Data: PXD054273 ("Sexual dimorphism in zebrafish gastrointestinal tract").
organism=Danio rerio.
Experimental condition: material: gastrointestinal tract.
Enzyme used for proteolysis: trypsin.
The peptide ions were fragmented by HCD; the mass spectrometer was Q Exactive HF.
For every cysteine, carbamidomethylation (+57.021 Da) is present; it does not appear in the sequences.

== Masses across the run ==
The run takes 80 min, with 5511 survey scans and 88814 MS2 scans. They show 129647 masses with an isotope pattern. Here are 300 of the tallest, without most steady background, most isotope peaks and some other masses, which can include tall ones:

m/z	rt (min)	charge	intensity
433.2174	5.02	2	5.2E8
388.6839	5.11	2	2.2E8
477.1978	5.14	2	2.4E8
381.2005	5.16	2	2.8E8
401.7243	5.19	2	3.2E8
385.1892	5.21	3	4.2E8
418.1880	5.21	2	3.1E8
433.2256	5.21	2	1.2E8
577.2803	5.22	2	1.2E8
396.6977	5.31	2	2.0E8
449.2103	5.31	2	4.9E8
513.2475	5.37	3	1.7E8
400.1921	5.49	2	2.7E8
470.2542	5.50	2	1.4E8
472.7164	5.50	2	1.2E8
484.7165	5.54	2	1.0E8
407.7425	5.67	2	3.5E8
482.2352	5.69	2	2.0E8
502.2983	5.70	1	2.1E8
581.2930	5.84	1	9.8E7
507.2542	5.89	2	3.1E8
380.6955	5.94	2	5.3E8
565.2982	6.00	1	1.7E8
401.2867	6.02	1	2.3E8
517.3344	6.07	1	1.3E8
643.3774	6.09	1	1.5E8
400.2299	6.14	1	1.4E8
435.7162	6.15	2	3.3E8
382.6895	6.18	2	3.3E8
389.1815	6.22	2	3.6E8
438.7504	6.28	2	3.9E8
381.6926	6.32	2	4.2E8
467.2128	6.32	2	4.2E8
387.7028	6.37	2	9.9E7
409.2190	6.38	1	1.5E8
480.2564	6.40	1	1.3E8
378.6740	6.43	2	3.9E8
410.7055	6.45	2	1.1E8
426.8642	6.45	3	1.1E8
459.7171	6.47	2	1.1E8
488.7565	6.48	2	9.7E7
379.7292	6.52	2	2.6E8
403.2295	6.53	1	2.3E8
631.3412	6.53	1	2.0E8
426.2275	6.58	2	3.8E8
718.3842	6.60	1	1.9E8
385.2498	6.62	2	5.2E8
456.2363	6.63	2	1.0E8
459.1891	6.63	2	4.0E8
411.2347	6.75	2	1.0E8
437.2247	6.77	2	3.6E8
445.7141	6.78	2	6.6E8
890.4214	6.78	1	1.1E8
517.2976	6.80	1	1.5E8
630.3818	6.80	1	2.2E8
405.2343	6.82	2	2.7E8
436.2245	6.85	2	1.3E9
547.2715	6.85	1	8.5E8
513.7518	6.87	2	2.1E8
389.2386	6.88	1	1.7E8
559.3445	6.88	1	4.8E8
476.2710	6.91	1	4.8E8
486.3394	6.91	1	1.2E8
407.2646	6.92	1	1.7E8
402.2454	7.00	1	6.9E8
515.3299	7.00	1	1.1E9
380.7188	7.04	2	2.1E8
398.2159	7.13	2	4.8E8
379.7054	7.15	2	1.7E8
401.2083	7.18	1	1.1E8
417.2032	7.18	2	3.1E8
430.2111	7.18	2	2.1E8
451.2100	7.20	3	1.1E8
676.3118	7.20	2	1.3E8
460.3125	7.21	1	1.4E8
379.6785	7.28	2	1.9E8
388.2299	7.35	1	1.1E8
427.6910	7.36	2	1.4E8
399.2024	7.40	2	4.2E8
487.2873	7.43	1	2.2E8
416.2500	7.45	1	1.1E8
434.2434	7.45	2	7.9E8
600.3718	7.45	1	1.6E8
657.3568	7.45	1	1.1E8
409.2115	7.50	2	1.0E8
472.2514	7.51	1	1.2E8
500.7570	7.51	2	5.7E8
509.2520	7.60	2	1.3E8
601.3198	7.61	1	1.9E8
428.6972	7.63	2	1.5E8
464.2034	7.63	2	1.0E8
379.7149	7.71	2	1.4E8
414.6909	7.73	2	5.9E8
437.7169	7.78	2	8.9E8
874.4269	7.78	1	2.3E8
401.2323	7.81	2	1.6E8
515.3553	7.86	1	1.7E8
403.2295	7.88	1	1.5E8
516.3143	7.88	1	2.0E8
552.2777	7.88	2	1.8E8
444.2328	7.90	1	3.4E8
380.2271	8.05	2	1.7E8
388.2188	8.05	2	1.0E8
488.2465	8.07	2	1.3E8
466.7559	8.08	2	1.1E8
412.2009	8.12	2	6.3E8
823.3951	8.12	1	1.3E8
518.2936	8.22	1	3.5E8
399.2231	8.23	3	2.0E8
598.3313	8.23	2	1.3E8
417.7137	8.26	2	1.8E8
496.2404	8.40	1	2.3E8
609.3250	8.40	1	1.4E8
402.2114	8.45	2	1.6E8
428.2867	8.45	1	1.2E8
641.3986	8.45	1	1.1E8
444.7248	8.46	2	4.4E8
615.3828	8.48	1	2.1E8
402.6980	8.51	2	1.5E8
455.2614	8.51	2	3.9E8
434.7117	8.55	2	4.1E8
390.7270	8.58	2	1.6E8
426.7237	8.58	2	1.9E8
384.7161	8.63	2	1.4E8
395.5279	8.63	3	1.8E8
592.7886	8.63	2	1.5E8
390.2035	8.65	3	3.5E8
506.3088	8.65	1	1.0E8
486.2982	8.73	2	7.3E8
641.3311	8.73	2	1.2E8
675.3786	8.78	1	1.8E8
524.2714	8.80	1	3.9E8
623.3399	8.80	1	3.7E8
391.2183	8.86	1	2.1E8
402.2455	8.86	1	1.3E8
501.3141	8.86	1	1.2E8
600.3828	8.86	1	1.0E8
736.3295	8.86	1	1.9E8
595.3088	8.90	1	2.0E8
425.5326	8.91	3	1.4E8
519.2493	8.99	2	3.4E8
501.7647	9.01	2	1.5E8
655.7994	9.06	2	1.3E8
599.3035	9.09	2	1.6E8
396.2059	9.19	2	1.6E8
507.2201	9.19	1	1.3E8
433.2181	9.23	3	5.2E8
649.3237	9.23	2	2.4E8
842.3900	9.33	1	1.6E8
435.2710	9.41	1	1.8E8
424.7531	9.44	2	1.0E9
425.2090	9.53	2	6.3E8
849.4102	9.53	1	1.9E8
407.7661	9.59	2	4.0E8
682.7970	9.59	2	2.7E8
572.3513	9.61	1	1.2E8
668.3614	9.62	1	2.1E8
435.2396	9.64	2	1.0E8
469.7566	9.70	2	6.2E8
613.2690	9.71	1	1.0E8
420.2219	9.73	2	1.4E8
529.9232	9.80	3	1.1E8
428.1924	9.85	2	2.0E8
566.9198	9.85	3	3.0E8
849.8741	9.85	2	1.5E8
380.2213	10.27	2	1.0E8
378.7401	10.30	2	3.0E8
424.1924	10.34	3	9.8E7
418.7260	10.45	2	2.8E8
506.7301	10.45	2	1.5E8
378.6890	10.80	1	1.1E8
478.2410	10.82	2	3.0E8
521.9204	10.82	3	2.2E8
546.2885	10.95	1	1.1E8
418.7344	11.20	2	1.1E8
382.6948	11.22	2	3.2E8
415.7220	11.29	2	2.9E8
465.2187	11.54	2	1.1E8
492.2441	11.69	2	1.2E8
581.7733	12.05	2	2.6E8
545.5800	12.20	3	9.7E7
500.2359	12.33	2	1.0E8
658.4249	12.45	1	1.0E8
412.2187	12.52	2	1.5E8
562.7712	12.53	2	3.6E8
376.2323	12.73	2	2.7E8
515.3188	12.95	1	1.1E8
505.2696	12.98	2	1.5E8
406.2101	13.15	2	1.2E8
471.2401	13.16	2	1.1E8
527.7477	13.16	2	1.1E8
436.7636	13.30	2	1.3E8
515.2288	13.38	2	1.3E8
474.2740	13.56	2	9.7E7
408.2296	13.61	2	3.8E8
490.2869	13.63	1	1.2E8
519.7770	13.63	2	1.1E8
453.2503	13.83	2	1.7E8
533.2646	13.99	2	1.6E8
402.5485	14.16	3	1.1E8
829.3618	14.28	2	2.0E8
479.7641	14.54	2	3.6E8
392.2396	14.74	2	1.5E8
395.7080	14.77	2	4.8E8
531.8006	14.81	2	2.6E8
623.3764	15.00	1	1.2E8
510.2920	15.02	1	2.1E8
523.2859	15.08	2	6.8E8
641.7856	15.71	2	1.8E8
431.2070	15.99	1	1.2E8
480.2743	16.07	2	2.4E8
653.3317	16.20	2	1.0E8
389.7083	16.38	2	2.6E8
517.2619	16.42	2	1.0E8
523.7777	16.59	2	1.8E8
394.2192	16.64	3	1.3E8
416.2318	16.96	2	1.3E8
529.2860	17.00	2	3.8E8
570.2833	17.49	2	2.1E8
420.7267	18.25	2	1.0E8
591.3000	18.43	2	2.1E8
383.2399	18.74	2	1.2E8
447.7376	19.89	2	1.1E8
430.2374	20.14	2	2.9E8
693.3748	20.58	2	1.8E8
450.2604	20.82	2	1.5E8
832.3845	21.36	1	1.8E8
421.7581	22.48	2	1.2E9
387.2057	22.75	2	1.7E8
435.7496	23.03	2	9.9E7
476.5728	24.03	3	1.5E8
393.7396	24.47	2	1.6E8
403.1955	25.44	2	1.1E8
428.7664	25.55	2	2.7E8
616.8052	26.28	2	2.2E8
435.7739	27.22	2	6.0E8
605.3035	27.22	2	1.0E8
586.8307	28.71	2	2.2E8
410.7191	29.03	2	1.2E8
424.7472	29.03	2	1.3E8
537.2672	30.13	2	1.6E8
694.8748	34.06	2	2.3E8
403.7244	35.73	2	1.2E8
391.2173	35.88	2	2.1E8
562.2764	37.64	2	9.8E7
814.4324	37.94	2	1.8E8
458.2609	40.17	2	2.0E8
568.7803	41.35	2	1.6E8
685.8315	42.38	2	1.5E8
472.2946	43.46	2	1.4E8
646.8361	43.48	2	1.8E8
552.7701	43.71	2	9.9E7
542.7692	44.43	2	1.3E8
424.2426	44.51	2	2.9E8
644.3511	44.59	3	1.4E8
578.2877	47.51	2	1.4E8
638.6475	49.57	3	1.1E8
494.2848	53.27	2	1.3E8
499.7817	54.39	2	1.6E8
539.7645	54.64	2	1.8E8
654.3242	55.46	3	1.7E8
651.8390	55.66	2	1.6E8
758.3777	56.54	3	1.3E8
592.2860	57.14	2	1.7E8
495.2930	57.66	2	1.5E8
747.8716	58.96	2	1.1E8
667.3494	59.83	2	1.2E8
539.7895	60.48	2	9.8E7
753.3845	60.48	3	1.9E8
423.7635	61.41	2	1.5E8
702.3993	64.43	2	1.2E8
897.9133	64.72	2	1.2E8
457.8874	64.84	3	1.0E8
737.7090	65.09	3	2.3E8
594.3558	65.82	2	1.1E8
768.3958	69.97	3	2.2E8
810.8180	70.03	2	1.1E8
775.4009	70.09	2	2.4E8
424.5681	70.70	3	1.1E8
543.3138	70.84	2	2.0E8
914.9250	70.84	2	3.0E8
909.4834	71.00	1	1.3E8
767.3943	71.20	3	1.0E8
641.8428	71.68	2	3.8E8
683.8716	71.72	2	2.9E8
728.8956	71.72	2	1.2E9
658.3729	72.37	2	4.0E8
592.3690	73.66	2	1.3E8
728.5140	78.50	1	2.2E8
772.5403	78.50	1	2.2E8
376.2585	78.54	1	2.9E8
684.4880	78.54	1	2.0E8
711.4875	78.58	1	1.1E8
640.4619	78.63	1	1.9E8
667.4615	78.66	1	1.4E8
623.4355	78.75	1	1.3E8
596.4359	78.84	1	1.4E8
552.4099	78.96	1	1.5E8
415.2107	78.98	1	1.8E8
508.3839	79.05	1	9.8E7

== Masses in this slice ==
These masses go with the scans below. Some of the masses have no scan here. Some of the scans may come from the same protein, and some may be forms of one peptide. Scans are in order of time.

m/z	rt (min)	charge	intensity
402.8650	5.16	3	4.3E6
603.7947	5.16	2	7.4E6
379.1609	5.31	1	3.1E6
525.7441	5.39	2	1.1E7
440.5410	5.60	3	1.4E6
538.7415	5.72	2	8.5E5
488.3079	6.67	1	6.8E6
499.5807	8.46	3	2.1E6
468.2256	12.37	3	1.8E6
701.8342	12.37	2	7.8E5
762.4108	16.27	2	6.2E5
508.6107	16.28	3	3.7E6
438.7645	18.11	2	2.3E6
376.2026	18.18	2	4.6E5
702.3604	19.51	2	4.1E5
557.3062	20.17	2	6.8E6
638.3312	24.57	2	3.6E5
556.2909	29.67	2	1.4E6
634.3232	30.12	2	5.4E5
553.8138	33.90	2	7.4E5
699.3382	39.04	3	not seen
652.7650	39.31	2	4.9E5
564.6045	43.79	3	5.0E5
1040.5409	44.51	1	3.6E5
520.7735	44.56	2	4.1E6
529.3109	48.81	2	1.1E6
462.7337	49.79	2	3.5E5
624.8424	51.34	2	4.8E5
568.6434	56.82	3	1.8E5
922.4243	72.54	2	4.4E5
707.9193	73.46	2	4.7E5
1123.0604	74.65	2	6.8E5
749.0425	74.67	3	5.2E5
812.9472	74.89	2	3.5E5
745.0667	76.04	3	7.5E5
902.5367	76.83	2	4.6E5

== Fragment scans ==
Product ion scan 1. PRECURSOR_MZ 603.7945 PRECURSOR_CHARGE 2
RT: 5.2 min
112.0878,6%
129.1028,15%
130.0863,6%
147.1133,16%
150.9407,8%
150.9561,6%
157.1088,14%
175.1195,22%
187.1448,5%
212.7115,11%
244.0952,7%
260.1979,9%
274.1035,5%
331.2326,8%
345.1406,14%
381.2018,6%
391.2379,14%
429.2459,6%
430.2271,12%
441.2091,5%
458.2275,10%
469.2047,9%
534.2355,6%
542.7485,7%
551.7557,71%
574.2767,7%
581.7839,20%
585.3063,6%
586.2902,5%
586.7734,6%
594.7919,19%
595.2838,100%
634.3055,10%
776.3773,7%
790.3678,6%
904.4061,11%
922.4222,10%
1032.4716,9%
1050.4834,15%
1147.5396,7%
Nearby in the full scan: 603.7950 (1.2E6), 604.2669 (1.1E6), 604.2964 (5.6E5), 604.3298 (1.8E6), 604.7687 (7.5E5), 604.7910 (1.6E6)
Labelled peaks: y1 +R at 175.1195; y8 at 922.4222; y9 +Q at 1050.4834; b7 at 790.3678; b8 +N at 904.4061; b9 +Q at 1032.4716; y1-H2O at 157.1088; prec-H2O²⁺ at 594.7919; prec-NH3²⁺ at 595.2838; R-NH3 immonium at 112.0878
Suggested sequence: RQTSESTNQR
Match confidence: very strong
From: Tmed9 protein (tmed9, Q561X2)

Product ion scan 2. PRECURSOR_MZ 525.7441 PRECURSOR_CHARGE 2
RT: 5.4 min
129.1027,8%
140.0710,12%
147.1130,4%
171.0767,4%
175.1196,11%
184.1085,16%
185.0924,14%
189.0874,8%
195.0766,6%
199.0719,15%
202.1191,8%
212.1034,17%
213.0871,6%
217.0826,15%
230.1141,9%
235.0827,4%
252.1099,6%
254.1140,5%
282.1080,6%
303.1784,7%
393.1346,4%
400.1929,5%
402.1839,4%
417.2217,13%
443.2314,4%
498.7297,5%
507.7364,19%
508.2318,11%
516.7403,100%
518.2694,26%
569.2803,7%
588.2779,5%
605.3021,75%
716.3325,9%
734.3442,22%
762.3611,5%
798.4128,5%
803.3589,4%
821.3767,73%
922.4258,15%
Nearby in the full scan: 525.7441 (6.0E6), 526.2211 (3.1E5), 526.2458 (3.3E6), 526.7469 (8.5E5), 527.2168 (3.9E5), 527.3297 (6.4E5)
Labelled peaks: y1 +R at 175.1196; y2 +Q at 303.1784; y3 +N at 417.2217; y4 +T at 518.2694; y5 +S at 605.3021; y6 +E at 734.3442; y7 +S at 821.3767; y8 +T at 922.4258; b2 +QT at 230.1141; y3-NH3 at 400.1929; y5-NH3 at 588.2779; y6-H2O at 716.3325; y7-H2O at 803.3589; y7-H2O²⁺ at 402.1839; b2-H2O at 212.1034; b2-NH3 at 213.0871; a2 at 202.1191; prec-H2O²⁺ at 516.7403; internal TS-H2O at 171.0767; internal TS at 189.0874; internal SE-H2O at 199.0719; internal SE at 217.0826
Suggested sequence: QTSESTNQR
Match confidence: very strong
From: Tmed9 protein (tmed9, Q561X2)

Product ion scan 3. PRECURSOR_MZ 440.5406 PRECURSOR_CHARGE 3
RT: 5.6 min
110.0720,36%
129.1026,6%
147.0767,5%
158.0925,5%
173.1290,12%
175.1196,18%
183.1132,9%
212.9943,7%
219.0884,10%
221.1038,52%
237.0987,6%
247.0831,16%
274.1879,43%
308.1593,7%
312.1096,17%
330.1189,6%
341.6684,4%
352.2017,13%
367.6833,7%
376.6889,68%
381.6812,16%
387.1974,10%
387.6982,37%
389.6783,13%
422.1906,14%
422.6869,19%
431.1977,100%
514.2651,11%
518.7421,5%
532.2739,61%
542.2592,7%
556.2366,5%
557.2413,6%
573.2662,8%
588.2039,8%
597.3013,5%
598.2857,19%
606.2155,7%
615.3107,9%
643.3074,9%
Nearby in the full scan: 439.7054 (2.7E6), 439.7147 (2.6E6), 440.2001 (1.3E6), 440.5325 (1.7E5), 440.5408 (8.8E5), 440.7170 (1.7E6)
Labelled peaks: y1 +Q at 147.0767; b5 at 573.2662; b10²⁺ at 518.7421; b5-NH3 at 556.2366; H immonium at 110.0720
Suggested sequence: SREEAHGTPAHQ
Match confidence: very weak
From: Fermitin family homolog 2 (fermt2, F1Q8X5), if the peptide is right

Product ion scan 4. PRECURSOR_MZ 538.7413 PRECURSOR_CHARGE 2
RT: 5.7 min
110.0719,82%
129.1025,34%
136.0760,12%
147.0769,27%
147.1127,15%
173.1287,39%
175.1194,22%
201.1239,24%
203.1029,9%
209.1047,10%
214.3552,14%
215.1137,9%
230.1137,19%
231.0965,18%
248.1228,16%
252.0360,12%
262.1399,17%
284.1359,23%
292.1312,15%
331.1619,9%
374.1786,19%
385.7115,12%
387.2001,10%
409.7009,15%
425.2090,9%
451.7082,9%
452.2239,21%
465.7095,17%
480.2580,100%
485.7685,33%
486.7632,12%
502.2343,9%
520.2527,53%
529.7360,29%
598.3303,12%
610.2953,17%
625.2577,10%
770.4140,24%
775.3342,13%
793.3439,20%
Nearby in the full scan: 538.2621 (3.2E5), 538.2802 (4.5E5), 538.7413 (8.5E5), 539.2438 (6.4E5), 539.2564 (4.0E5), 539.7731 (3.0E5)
Labelled peaks: y1 +Q at 147.0769; y2 +H at 284.1359; y4 +PA at 452.2239; y6 +GT at 610.2953; y7²⁺ +H at 374.1786; y8²⁺ +A at 409.7009; b6 at 625.2577; b8 +PA at 793.3439; b9²⁺ +H at 465.7095; b8-H2O at 775.3342; a2 at 231.0965; prec-H2O²⁺ at 529.7360; H immonium at 110.0719
Suggested sequence: EEAHGTPAHQ
Match confidence: very strong
From: Fermitin family homolog 2 (fermt2, F1Q8X5)

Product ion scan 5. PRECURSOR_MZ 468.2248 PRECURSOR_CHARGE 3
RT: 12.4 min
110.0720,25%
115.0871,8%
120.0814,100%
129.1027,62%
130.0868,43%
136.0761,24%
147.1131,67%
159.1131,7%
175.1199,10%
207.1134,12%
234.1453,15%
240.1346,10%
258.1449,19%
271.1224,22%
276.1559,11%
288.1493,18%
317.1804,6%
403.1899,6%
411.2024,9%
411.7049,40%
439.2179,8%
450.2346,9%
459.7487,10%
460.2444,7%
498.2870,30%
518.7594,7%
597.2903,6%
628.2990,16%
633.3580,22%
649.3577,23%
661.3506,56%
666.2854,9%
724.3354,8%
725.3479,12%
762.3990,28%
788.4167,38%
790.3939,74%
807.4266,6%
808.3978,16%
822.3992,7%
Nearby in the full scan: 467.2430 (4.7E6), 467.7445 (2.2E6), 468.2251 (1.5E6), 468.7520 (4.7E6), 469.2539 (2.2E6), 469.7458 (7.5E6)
Labelled peaks: y1 +K at 147.1131; y3²⁺ +GI at 159.1131; y8 at 788.4167; y12²⁺ at 628.2990; y1-H2O at 129.1027; y1-NH3 at 130.0868; y10-NH3²⁺ at 518.7594; a2 at 207.1134; internal SGI-H2O at 240.1346; internal SGI at 258.1449; H immonium at 110.0720; F immonium at 120.0814
Suggested sequence: FSDQHPESASGIK
Match confidence: strong
From: Signal recognition particle subunit SRP72 (srp72, A0AC58H971)

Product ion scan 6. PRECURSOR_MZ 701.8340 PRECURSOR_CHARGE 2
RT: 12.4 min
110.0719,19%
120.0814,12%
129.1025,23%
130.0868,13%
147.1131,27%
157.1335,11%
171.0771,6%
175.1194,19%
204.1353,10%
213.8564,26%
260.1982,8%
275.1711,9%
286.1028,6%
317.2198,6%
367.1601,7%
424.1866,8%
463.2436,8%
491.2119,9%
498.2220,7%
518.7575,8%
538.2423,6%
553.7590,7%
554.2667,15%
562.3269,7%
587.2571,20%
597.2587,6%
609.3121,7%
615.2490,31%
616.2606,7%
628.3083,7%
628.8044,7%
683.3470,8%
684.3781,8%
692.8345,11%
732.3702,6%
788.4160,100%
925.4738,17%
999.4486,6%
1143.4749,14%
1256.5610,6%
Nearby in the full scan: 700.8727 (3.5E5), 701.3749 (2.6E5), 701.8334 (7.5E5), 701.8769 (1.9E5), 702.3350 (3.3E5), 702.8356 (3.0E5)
Same neutral mass as scan 5, at another charge and at about the same time. The peaks in common include scan 5's y1, y8 and y12²⁺.
Labelled peaks: y1 +K at 147.1131; y2 +I at 260.1982; y3 +G at 317.2198; y6 +SAS at 562.3269; y8 +PE at 788.4160; y9 +H at 925.4738; y9²⁺ at 463.2436; y12²⁺ +SDQ at 628.3083; b5 at 615.2490; b11 at 1143.4749; b12 +I at 1256.5610; y1-H2O at 129.1025; y1-NH3 at 130.0868; y10-NH3²⁺ at 518.7575; b9-H2O²⁺ at 491.2119; a5 at 587.2571; prec-H2O²⁺ at 692.8345; H immonium at 110.0719; F immonium at 120.0814; y12²⁺+i at 628.8044
Suggested sequence: FSDQHPESASGIK
Match confidence: very strong
From: Signal recognition particle subunit SRP72 (srp72, A0AC58H971)

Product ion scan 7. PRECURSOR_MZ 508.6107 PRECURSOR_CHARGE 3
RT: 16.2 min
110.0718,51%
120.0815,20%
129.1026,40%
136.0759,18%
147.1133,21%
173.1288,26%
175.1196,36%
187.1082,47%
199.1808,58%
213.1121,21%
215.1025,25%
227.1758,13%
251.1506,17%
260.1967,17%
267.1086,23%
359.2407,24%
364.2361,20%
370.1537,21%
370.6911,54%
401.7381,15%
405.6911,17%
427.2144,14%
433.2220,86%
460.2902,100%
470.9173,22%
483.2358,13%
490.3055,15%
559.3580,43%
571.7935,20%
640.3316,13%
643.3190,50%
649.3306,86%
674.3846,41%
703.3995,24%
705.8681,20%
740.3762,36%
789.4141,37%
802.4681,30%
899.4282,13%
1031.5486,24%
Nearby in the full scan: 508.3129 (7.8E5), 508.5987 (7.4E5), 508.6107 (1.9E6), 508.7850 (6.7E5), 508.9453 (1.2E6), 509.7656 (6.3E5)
Labelled peaks: y1 +R at 175.1196; y3 +AL at 359.2407; y4 +T at 460.2902; y5 +V at 559.3580; y6 +D at 674.3846; y7 +D at 789.4141; y9 +NK at 1031.5486; y11²⁺ +HE at 649.3306; y11³⁺ at 433.2220; y12²⁺ +L at 705.8681; y12³⁺ at 470.9173; b2 +IL at 227.1758; b3 +H at 364.2361; b8²⁺ at 483.2358; y10-H2O²⁺ at 571.7935; y11-H2O²⁺ at 640.3316; a2 at 199.1808; internal DV-CO at 187.1082; internal DV at 215.1025; internal LH at 251.1506; internal HE at 267.1086; H immonium at 110.0718
Suggested sequence: ILHENKDDVTALR
Match confidence: very strong
From: Signal recognition particle subunit SRP72 (srp72, A0AC58H971)

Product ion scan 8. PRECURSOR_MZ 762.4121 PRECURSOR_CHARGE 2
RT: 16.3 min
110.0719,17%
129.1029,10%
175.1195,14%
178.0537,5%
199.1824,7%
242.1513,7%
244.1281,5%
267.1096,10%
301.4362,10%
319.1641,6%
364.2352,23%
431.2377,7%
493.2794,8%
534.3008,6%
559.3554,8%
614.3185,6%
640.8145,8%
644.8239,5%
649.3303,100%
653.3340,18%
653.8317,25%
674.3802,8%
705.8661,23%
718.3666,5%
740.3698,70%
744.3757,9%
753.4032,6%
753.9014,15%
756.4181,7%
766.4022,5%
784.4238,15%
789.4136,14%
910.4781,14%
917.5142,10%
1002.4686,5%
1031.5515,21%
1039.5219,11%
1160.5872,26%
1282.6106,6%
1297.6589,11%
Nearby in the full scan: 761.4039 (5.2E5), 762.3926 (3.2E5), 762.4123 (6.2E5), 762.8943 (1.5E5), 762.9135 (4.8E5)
The same neutral mass as scan 7, in a different charge state and at about the same time. Recurring here: scan 7's b3, y1, y5, y6, y7, y9, y11²⁺ and y12²⁺.
Labelled peaks: y1 +R at 175.1195; y5 at 559.3554; y6 +D at 674.3802; y7 +D at 789.4136; y8 +K at 917.5142; y9 +N at 1031.5515; y10 +E at 1160.5872; y11 +H at 1297.6589; y11²⁺ at 649.3303; y12²⁺ +L at 705.8661; b3 +ILH at 364.2352; b4 +E at 493.2794; y11-NH3²⁺ at 640.8145; a2 at 199.1824; prec-H2O²⁺ at 753.4032; prec-NH3²⁺ at 753.9014; internal KD at 244.1281; internal HE at 267.1096; H immonium at 110.0719
Suggested sequence: ILHENKDDVTALR
Match confidence: very strong
From: Signal recognition particle subunit SRP72 (srp72, A0AC58H971)

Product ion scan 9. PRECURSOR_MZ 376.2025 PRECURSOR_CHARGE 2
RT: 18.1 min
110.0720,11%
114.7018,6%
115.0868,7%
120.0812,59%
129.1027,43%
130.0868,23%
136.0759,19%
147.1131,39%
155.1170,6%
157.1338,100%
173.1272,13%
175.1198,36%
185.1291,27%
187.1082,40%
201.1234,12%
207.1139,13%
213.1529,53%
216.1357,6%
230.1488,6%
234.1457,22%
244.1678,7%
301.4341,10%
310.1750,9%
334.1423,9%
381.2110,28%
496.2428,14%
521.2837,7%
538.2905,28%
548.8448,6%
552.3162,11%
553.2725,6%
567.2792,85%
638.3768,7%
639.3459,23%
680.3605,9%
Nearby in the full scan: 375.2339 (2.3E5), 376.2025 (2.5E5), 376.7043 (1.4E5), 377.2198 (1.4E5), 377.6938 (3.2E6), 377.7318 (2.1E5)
Labelled peaks: y1 +K at 147.1131; y2 +S at 234.1457; y3 +F at 381.2110; y4 +D at 496.2428; y5 +A at 567.2792; y6 +L at 680.3605; b2 +AL at 185.1291; y1-H2O at 129.1027; y1-NH3 at 130.0868; y2-H2O at 216.1357; a2 at 157.1338; internal ADF at 334.1423; F immonium at 120.0812
Suggested sequence: ALADFSK
Match confidence: very strong
From: Diacylglycerol lipase-beta (daglb, E7FDG8)

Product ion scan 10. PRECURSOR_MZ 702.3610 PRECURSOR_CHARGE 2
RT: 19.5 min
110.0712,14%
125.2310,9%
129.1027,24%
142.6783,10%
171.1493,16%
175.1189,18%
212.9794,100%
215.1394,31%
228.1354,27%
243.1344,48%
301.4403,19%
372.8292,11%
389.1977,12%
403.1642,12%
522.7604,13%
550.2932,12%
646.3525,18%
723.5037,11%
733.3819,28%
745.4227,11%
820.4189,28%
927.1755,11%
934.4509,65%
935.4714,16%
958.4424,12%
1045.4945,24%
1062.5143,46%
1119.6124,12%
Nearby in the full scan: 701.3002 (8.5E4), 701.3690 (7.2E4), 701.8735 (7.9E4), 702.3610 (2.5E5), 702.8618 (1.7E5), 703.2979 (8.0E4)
Labelled peaks: y1 +R at 175.1189; y5 at 646.3525; y6 +S at 733.3819; y7 +S at 820.4189; y8 +N at 934.4509; y9 +Q at 1062.5143; b2 +EL at 243.1344; y9-NH3 at 1045.4945; y9-H2O²⁺ at 522.7604; a2 at 215.1394; internal VQ at 228.1354
Suggested sequence: ELVQNSSTEQLR
Match confidence: very strong
From: Dual E2 ubiquitin-conjugating enzyme/E3 ubiquitin-protein ligase BIRC6 isoform X1 (birc6, A0ACD6B748)

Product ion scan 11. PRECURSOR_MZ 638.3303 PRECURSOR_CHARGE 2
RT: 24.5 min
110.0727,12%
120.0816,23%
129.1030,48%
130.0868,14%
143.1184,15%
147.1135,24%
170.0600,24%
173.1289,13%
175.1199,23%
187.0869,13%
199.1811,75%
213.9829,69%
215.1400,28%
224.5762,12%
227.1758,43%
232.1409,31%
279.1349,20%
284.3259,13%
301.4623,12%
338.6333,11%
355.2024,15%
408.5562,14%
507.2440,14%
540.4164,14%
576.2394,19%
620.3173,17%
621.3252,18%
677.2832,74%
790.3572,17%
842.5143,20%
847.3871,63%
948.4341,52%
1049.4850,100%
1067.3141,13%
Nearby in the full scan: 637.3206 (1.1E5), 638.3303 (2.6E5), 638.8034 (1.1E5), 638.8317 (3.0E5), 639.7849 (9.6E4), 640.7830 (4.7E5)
Labelled peaks: y1 +R at 175.1199; y2 +G at 232.1409; y5 +NDD at 576.2394; y6 +T at 677.2832; y7 +I at 790.3572; y8 +G at 847.3871; y9 +T at 948.4341; y10 +T at 1049.4850; b2 +IL at 227.1758; a2 at 199.1811; internal LT at 215.1400
Suggested sequence: ILTTGITNDDGR
Match confidence: very strong
From: 5-hydroxyisourate hydrolase (urah, Q06S87)

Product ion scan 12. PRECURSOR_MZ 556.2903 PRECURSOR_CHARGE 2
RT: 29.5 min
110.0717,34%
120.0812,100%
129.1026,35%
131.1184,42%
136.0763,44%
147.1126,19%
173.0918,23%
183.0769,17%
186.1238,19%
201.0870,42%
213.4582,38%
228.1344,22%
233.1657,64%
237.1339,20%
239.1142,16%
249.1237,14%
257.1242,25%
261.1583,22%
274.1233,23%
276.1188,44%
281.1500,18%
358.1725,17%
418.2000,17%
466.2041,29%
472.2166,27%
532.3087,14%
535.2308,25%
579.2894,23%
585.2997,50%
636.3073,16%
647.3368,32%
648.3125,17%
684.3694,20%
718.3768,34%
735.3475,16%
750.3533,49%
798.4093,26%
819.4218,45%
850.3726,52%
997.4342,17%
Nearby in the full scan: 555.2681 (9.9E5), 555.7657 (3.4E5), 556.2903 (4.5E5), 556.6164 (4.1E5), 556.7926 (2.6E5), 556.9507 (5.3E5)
Labelled peaks: y2 +HT at 257.1242; y3 +T at 358.1725; y4 +N at 472.2166; y5 +I at 585.2997; y6 +V at 684.3694; y7 +N at 798.4093; b2 +EA at 201.0870; y2-H2O at 239.1142; b2-H2O at 183.0769; a2 at 173.0918; H immonium at 110.0717
Suggested sequence: EALNVINTHT
Match confidence: very strong
From: Signal recognition particle subunit SRP72 (srp72, A0AC58H971)

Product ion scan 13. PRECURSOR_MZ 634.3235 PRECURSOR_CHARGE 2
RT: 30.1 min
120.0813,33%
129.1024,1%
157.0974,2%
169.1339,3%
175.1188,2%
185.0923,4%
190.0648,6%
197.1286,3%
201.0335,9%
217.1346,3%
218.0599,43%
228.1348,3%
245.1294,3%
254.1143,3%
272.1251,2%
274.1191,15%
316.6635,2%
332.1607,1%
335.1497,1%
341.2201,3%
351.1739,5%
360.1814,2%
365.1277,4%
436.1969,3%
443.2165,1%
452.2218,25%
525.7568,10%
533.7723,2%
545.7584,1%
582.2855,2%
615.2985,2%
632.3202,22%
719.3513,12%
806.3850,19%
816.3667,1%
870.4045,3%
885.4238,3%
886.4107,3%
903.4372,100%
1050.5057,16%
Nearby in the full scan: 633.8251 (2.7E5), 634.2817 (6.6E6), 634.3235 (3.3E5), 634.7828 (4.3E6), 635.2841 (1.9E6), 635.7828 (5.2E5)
Labelled peaks: y8 at 870.4045; y10²⁺ +PV at 533.7723; y1-H2O at 129.1024; F immonium at 120.0813
Suggested sequence: VTPVFDTAM[Oxidation]AAK via the M+1 peak
Match confidence: very weak
From: Napsin-A precursor (napsa, Q6PGT7), if the peptide is right

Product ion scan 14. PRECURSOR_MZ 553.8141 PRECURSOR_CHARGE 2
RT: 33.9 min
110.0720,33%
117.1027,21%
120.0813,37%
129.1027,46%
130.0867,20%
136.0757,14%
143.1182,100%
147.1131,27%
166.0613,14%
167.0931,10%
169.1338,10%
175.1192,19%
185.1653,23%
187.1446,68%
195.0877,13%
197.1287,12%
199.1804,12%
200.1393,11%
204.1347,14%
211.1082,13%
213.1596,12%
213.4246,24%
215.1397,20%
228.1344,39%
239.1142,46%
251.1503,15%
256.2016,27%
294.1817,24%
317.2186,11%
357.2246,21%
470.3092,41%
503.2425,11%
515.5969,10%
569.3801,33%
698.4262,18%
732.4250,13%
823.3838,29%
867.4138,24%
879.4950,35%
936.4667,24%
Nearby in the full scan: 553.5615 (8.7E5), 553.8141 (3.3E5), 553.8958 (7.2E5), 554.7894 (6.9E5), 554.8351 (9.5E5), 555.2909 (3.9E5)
Labelled peaks: y1 +K at 147.1131; y2 +G at 204.1347; y3 +I at 317.2186; y7 at 732.4250; y8 +F at 879.4950; b2 +VQ at 228.1344; y1-H2O at 129.1027; y1-NH3 at 130.0867; b2-NH3 at 211.1082; a2 at 200.1393; F immonium at 120.0813
Suggested sequence: VQFSQTVIGK
Match confidence: very strong
From: Transmembrane protein 106B (tmem106b, Q1LWC2)

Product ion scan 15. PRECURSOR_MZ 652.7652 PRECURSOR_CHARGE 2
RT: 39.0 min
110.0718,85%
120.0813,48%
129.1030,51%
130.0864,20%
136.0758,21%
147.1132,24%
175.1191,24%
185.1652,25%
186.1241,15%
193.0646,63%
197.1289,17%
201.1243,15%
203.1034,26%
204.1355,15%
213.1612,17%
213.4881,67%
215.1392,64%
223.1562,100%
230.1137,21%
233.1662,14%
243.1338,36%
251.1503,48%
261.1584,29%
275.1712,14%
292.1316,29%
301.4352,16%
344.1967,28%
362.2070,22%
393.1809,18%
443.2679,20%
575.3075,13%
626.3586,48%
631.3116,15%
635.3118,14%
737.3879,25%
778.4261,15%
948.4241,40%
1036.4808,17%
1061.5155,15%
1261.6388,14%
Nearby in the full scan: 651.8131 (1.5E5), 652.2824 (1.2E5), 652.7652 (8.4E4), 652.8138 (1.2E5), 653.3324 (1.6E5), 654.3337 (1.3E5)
Labelled peaks: no ion series assigned
Suggested sequence: no reliable match

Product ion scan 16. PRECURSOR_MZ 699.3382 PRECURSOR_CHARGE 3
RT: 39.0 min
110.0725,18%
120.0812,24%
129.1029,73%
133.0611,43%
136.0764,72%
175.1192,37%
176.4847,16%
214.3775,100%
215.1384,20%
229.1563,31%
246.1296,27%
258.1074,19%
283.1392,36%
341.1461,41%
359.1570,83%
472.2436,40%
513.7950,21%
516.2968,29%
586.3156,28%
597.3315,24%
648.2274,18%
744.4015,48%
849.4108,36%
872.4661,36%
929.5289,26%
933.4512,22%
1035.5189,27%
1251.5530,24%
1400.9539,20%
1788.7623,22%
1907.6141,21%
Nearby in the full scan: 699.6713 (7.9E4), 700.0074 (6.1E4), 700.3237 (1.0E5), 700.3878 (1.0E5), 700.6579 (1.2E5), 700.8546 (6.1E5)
Labelled peaks: no ion series assigned
Suggested sequence: no reliable match

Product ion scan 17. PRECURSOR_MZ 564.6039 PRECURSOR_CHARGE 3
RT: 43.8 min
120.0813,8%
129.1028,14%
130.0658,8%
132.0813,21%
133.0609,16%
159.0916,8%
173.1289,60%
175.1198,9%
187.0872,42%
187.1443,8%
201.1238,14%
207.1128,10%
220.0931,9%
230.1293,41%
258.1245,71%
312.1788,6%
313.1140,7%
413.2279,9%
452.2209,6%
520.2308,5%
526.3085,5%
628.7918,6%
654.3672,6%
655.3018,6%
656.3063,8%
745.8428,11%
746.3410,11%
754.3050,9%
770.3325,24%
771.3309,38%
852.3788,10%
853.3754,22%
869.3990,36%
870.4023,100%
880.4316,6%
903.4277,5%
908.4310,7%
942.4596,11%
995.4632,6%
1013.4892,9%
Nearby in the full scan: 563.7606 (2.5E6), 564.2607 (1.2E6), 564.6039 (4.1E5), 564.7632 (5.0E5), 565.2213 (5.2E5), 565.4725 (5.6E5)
Labelled peaks: y1 +R at 175.1198; y2 +H at 312.1788; y3 +T at 413.2279; y3²⁺ at 207.1128; y4 +L at 526.3085; y5 +Q at 654.3672; y7 +CQ at 942.4596; y8 +A at 1013.4892; y10²⁺ +DQ at 628.7918; y12²⁺ +SF at 745.8428; b2 +TV at 201.1238; a2 at 173.1289; F immonium at 120.0813; y12²⁺+i at 746.3410
Suggested sequence: TVSFDQACQQLTHR via the M+1 peak
Match confidence: very strong
From: X-ray repair cross-complementing protein 5-like isoform X1 (LOC141374965, A0AC58GI60)

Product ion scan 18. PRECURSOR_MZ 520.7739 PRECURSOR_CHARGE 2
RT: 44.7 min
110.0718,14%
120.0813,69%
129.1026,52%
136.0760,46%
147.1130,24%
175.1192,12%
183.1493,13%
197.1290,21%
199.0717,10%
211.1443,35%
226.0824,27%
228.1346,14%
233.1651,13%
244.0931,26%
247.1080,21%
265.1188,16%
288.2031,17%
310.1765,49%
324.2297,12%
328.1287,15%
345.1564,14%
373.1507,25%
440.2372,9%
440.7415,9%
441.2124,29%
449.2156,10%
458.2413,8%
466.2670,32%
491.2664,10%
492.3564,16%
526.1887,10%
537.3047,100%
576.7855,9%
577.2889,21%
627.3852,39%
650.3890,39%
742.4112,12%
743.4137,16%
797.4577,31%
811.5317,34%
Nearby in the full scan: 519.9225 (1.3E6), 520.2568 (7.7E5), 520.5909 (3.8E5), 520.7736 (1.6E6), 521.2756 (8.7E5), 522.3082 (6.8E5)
Labelled peaks: y1 +K at 147.1130; y2 +Y at 310.1765; y4 +GV at 466.2670; y5 +A at 537.3047; y6 +I at 650.3890; y7 +F at 797.4577; b2 +EN at 244.0931; y1-H2O at 129.1026; b2-H2O at 226.0824; b3-H2O at 373.1507; internal AGV at 228.1346; F immonium at 120.0813; Y immonium at 136.0760
Suggested sequence: ENFIAGVYK
Match confidence: very strong
From: 5-hydroxyisourate hydrolase (urah, Q06S87)

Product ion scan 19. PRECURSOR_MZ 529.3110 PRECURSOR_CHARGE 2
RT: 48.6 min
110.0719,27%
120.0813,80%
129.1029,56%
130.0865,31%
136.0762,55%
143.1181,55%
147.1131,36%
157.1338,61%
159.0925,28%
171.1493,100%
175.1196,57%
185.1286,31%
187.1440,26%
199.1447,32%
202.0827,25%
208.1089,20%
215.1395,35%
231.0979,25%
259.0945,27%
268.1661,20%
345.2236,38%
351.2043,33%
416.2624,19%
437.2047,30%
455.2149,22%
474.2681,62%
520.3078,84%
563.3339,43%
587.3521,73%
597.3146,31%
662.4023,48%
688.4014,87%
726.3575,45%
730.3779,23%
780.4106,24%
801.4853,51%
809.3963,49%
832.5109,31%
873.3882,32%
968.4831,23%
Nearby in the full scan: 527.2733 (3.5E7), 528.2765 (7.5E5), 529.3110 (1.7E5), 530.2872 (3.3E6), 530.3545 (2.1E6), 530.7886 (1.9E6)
Labelled peaks: y1 +R at 175.1196; y3 +VA at 345.2236; y4 +A at 416.2624; y5 +F at 563.3339; y6 +V at 662.4023; y8 +GI at 832.5109; b2-H2O at 208.1089; prec-H2O²⁺ at 520.3078; internal PGI at 268.1661; F immonium at 120.0813
Suggested sequence: QPGIVFAVAR
Match confidence: very strong
From: Napsin-A precursor (napsa, Q6PGT7)

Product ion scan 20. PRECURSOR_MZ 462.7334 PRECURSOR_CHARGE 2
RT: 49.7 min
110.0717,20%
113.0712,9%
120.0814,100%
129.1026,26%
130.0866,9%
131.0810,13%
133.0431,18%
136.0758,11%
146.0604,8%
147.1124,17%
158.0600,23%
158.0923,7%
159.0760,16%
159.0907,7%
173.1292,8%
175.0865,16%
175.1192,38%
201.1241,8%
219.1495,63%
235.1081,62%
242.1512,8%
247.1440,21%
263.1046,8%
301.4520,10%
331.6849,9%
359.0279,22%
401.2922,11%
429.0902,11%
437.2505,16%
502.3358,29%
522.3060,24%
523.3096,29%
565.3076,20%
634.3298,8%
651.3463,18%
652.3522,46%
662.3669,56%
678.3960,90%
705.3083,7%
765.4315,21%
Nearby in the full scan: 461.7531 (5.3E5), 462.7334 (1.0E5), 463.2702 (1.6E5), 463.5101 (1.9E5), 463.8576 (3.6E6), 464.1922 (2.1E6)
Labelled peaks: y1 +R at 175.1192; y3 +LI at 401.2922; y4 +T at 502.3358; y5 +C at 662.3669; y5²⁺ at 331.6849; b2 +DF at 263.1046; y1-NH3 at 158.0923; a2 at 235.1081; F immonium at 120.0814; C(cam) immonium at 133.0431
Suggested sequence: DFCTLIR
Match confidence: strong
From: X-ray repair cross-complementing protein 5-like isoform X1 (LOC141374965, A0AC58GI60)

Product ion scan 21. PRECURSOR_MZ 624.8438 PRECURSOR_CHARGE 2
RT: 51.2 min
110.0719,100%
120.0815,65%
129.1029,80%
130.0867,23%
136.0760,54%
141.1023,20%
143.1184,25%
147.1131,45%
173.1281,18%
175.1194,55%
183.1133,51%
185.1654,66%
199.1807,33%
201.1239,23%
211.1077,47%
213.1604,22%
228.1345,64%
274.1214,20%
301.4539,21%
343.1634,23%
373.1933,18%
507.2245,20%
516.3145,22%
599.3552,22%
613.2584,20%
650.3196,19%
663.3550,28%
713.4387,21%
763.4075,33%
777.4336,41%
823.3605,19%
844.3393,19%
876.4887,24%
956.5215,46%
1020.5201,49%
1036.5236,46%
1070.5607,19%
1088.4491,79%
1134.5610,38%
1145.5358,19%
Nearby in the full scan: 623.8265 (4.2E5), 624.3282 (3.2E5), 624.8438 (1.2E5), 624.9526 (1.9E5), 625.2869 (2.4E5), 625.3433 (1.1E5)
Labelled peaks: y1 +K at 147.1131; y6 at 650.3196; y7 +I at 763.4075; y8 +L at 876.4887; y9 +C at 1036.5236; b2 +IV at 213.1604; b3 +C at 373.1933; b5 +LI at 599.3552; y1-H2O at 129.1029; y1-NH3 at 130.0867; a2 at 185.1654; F immonium at 120.0815
Suggested sequence: IVCLIQNGGFK
Match confidence: very strong
From: Signal recognition particle subunit SRP72 (srp72, A0AC58H971)

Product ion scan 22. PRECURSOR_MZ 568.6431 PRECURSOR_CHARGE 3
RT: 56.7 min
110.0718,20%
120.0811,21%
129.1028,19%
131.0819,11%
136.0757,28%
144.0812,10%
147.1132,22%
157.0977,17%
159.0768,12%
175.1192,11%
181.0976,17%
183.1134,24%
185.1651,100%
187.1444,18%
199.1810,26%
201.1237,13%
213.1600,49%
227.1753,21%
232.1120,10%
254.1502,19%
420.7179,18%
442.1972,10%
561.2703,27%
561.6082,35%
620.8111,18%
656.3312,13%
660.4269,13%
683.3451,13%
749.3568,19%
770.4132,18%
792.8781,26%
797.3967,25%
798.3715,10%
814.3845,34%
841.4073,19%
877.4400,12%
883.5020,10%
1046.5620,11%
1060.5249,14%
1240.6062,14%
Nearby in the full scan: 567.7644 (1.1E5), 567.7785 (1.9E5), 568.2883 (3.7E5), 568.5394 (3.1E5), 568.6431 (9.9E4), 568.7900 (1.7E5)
Labelled peaks: y1 +K at 147.1132; y7 at 770.4132; y8 +L at 883.5020; y9 +Y at 1046.5620; y1-H2O at 129.1028; a2 at 187.1444; H immonium at 110.0718; Y immonium at 136.0757
Suggested sequence: LTMAQLYLTQGHVTK
Match confidence: strong
From: Signal recognition particle subunit SRP72 (srp72, A0AC58H971)

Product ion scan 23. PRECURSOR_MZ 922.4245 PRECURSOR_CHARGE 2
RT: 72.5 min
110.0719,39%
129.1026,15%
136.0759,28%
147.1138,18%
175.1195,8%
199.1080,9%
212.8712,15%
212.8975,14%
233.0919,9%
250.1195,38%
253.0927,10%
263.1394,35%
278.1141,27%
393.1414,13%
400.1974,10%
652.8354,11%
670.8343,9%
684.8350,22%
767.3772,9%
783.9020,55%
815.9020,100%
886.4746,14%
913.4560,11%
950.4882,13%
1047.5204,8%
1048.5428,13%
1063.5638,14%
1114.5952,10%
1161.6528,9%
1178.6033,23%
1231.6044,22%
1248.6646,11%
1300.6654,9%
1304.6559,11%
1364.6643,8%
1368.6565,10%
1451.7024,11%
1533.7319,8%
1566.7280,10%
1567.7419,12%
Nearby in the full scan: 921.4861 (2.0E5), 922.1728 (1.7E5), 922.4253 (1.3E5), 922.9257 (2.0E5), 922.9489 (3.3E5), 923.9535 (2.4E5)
Labelled peaks: no ion series assigned
Suggested sequence: unassigned

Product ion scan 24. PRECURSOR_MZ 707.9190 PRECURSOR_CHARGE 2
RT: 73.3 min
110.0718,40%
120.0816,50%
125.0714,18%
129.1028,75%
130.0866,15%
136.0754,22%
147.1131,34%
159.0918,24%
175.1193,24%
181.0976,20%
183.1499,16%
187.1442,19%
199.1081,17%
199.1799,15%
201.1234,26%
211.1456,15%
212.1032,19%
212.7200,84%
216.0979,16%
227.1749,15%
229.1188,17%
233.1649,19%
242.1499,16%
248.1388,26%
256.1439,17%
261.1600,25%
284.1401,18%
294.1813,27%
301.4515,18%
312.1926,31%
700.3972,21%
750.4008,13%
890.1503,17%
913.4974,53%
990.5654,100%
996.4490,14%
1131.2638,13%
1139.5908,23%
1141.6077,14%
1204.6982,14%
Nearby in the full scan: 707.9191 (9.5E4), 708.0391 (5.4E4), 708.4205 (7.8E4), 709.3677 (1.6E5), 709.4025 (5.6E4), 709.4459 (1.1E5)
Labelled peaks: y1 +K at 147.1131; y3 +GG at 261.1600; y10 at 990.5654; y12 +TL at 1204.6982; b2 +IP at 211.1456; b3 +T at 312.1926; y1-H2O at 129.1028; y1-NH3 at 130.0866; b3-H2O at 294.1813; a2 at 183.1499; F immonium at 120.0816
Suggested sequence: IPTLPVVSFSLGGK
Match confidence: strong
From: Napsin-A precursor (napsa, Q6PGT7)

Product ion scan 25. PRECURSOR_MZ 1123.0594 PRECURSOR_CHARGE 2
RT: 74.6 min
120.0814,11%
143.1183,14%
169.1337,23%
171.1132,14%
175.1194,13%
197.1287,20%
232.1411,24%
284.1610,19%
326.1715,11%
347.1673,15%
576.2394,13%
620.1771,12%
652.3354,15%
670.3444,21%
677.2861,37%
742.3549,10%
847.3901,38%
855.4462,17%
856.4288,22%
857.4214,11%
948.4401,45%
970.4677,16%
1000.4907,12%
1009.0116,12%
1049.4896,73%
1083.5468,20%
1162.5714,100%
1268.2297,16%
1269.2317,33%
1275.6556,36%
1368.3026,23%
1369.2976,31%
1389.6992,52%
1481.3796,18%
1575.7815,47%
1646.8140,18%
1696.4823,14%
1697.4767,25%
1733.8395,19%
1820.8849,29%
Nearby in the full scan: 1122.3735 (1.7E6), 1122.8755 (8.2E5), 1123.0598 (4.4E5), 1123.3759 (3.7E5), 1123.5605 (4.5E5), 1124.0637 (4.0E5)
Relative to scan 11, this peptide measures about 969.46 Da heavier. Recurring here: that scan's y1, y2, y5, y6, y8, y9 and y10.
Labelled peaks: y1 +R at 175.1194; y2 +G at 232.1411; y3 +D at 347.1673; y5 +ND at 576.2394; y6 +T at 677.2861; y8 +GI at 847.3901; y9 +T at 948.4401; y10 +T at 1049.4896; y11 +L at 1162.5714; y12 +I at 1275.6556; y13 +N at 1389.6992; y14 +W at 1575.7815; y15 +A at 1646.8140; y16 +S at 1733.8395; y17 +S at 1820.8849; y19²⁺ +PV at 1009.0116; b3 +LDP at 326.1715; b7 at 670.3444; b8 +W at 856.4288; b9 +N at 970.4677; b10 +I at 1083.5468; y19-NH3²⁺ at 1000.4907; b7-H2O at 652.3354; internal GI-CO at 143.1183; internal PV-CO at 169.1337; internal GI at 171.1132; internal PV at 197.1287; internal PVS at 284.1610
Suggested sequence: LDPVSSAWNILTTGITNDDGR
Match confidence: very strong
From: 5-hydroxyisourate hydrolase (urah, Q06S87)

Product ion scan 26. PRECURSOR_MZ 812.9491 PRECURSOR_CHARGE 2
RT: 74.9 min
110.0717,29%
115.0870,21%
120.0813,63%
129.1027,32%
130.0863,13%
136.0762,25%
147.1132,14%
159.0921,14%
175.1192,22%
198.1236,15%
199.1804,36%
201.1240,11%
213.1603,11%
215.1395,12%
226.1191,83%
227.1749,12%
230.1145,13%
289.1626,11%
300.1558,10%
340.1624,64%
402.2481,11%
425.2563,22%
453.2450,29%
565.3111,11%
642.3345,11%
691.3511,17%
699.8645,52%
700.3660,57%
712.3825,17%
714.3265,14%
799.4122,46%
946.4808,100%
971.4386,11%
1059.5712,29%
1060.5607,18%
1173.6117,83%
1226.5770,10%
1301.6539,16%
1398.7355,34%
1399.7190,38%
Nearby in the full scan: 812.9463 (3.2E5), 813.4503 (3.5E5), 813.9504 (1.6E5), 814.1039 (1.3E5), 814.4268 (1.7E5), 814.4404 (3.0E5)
Labelled peaks: y1 +R at 175.1192; y2 +N at 289.1626; y3 +I at 402.2481; y4 +Y at 565.3111; y5 +F at 712.3825; y6 +S at 799.4122; y7 +F at 946.4808; y8 +I at 1059.5712; y9 +N at 1173.6117; y10 +Q at 1301.6539; y11 +P at 1398.7355; y11²⁺ at 699.8645; b2 +IL at 227.1749; y10-H2O²⁺ at 642.3345; y11-NH3²⁺ at 691.3511; a2 at 199.1804; internal PQ-CO at 198.1236; internal PQ at 226.1191; internal PQN at 340.1624; internal LPQN at 453.2450; F immonium at 120.0813; Y immonium at 136.0762; y11²⁺+i at 700.3660
Suggested sequence: ILPQNIFSFYINR
Match confidence: very strong
From: Napsin-A precursor (napsa, Q6PGT7)

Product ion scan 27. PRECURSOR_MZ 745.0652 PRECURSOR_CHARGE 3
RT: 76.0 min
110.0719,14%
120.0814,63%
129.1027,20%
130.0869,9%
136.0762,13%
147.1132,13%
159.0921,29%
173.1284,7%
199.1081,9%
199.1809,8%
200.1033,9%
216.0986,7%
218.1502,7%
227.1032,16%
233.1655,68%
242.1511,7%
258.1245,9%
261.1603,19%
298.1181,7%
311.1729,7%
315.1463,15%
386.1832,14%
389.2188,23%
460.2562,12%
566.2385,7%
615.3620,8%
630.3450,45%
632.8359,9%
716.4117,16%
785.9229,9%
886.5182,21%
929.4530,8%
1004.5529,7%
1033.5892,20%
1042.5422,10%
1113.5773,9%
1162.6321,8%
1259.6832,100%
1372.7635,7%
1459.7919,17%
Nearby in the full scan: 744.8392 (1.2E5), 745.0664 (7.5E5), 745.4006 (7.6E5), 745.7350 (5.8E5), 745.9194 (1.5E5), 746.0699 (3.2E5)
Labelled peaks: y1 +K at 147.1132; y2 +A at 218.1502; y5 +HFL at 615.3620; y6 +T at 716.4117; y8 +GI at 886.5182; y9 +F at 1033.5892; y10 +E at 1162.6321; y11 +P at 1259.6832; y11²⁺ at 630.3450; y12 +L at 1372.7635; y13 +S at 1459.7919; b2 +FI at 261.1603; b3 +Q at 389.2188; b4 +A at 460.2562; y1-H2O at 129.1027; y1-NH3 at 130.0869; y14-NH3²⁺ at 785.9229; a2 at 233.1655; internal PE-CO at 199.1081; internal QA at 200.1033; internal QS at 216.0986; internal PE at 227.1032; internal IQ at 242.1511; internal AW at 258.1245; internal WQ at 315.1463; internal QAW at 386.1832; H immonium at 110.0719; F immonium at 120.0814; W immonium at 159.0921
Suggested sequence: FIQAWQSLPEFGITHFLAK
Match confidence: very strong
From: Fermitin family homolog 2 (fermt2, F1Q8X5)

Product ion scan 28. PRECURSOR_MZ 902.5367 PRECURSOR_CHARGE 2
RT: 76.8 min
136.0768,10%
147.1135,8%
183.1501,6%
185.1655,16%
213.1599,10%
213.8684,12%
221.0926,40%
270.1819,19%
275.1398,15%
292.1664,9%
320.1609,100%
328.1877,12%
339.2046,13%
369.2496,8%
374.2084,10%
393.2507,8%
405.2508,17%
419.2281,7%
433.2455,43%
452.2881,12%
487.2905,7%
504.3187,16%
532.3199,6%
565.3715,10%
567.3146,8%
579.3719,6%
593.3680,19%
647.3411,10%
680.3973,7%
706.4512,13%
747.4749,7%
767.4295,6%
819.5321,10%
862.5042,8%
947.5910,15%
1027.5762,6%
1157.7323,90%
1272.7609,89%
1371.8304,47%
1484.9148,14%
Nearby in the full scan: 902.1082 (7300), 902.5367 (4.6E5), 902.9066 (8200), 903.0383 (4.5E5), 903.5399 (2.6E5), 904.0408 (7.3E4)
Labelled peaks: y1 +K at 147.1135; y3 +FV at 393.2507; y5 +SL at 593.3680; y6 +I at 706.4512; y7 +I at 819.5321; y8 +Q at 947.5910; y10 +PI at 1157.7323; y10²⁺ at 579.3719; y11 +D at 1272.7609; y12 +V at 1371.8304; y13 +L at 1484.9148; b2 +YG at 221.0926; b3 +V at 320.1609; b4 +L at 433.2455; b5 +V at 532.3199; b6 +D at 647.3411; a3 at 292.1664; a4 at 405.2508; a5 at 504.3187; internal VL-CO at 185.1655; internal VL at 213.1599; internal GVL at 270.1819; internal LVD at 328.1877; internal PIQ at 339.2046; internal GVLV at 369.2496; internal PIQI at 452.2881; internal PIQII at 565.3715; Y immonium at 136.0768
Suggested sequence: YGVLVDPIQIISLFVK
Match confidence: very strong
From: O-acyltransferase (dgat1a, Q6P3J0)

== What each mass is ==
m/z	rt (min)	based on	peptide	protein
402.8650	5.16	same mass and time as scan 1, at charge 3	RQTSESTNQR	tmed9
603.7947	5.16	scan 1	RQTSESTNQR	tmed9
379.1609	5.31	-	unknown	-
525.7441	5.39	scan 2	QTSESTNQR	tmed9
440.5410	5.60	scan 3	SREEAHGTPAHQ (only a guess)	fermt2, if the peptide is right
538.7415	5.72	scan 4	EEAHGTPAHQ	fermt2
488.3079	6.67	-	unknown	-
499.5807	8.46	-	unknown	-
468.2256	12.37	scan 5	FSDQHPESASGIK	srp72
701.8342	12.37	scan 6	FSDQHPESASGIK	srp72
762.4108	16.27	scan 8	ILHENKDDVTALR	srp72
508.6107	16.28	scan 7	ILHENKDDVTALR	srp72
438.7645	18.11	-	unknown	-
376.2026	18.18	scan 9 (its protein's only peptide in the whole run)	ALADFSK	daglb (rests on one peptide)
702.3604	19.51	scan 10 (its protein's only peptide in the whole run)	ELVQNSSTEQLR	birc6 (rests on one peptide)
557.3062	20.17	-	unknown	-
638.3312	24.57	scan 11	ILTTGITNDDGR	urah
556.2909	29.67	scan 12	EALNVINTHT	srp72
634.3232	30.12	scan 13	VTPVFDTAM[Oxidation]AAK via the M+1 peak (only a guess)	napsa, if the peptide is right
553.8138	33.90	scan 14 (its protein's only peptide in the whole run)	VQFSQTVIGK	tmem106b (rests on one peptide)
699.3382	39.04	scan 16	unknown	-
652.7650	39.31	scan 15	unknown	-
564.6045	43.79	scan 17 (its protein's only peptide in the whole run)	TVSFDQACQQLTHR via the M+1 peak	X-ray repair cross-complementing protein 5-like isoform X1 (A0AC58GI60) (rests on one peptide)
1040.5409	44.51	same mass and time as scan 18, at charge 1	ENFIAGVYK	urah
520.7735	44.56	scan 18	ENFIAGVYK	urah
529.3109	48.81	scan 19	QPGIVFAVAR	napsa
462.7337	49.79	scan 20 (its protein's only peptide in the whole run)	DFCTLIR	X-ray repair cross-complementing protein 5-like isoform X1 (A0AC58GI60) (rests on one peptide)
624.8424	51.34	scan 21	IVCLIQNGGFK	srp72
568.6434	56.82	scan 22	LTMAQLYLTQGHVTK	srp72
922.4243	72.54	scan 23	unknown	-
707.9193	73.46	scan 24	IPTLPVVSFSLGGK	napsa
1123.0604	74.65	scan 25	LDPVSSAWNILTTGITNDDGR	urah
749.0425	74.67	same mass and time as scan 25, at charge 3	LDPVSSAWNILTTGITNDDGR	urah
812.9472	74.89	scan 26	ILPQNIFSFYINR	napsa
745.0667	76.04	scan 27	FIQAWQSLPEFGITHFLAK	fermt2
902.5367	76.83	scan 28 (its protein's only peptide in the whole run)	YGVLVDPIQIISLFVK	dgat1a (rests on one peptide)

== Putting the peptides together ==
- Scans 1 and 2: 2 peptides of Tmed9 protein (tmed9, Q561X2). These scans cover residues 181-190 of its 223 residues.
- Scans 4 and 27: 2 peptides of Fermitin family homolog 2 (fermt2, F1Q8X5). These scans cover residues 409-418 and 562-580 of its 684 residues. Scan 3 may belong here too.
- Scans 5, 6, 7, 8, 12, 21 and 22: 5 peptides of Signal recognition particle subunit SRP72 (srp72, A0AC58H971). These scans cover residues 34-46, 49-69 and 361-388 of its 670 residues.
- Scans 11, 18 and 25: 3 peptides of 5-hydroxyisourate hydrolase (urah, Q06S87). These scans cover residues 51-71 and 79-87 of its 138 residues.
- Scans 17 and 20: 2 peptides of X-ray repair cross-complementing protein 5-like isoform X1 (LOC141374965, A0AC58GI60). These scans cover residues 656-662 and 665-678 of its 791 residues.
- Scans 19, 24 and 26: 3 peptides of Napsin-A precursor (napsa, Q6PGT7). These scans cover residues 187-196, 225-237 and 334-347 of its 412 residues. Scan 13 may belong here too.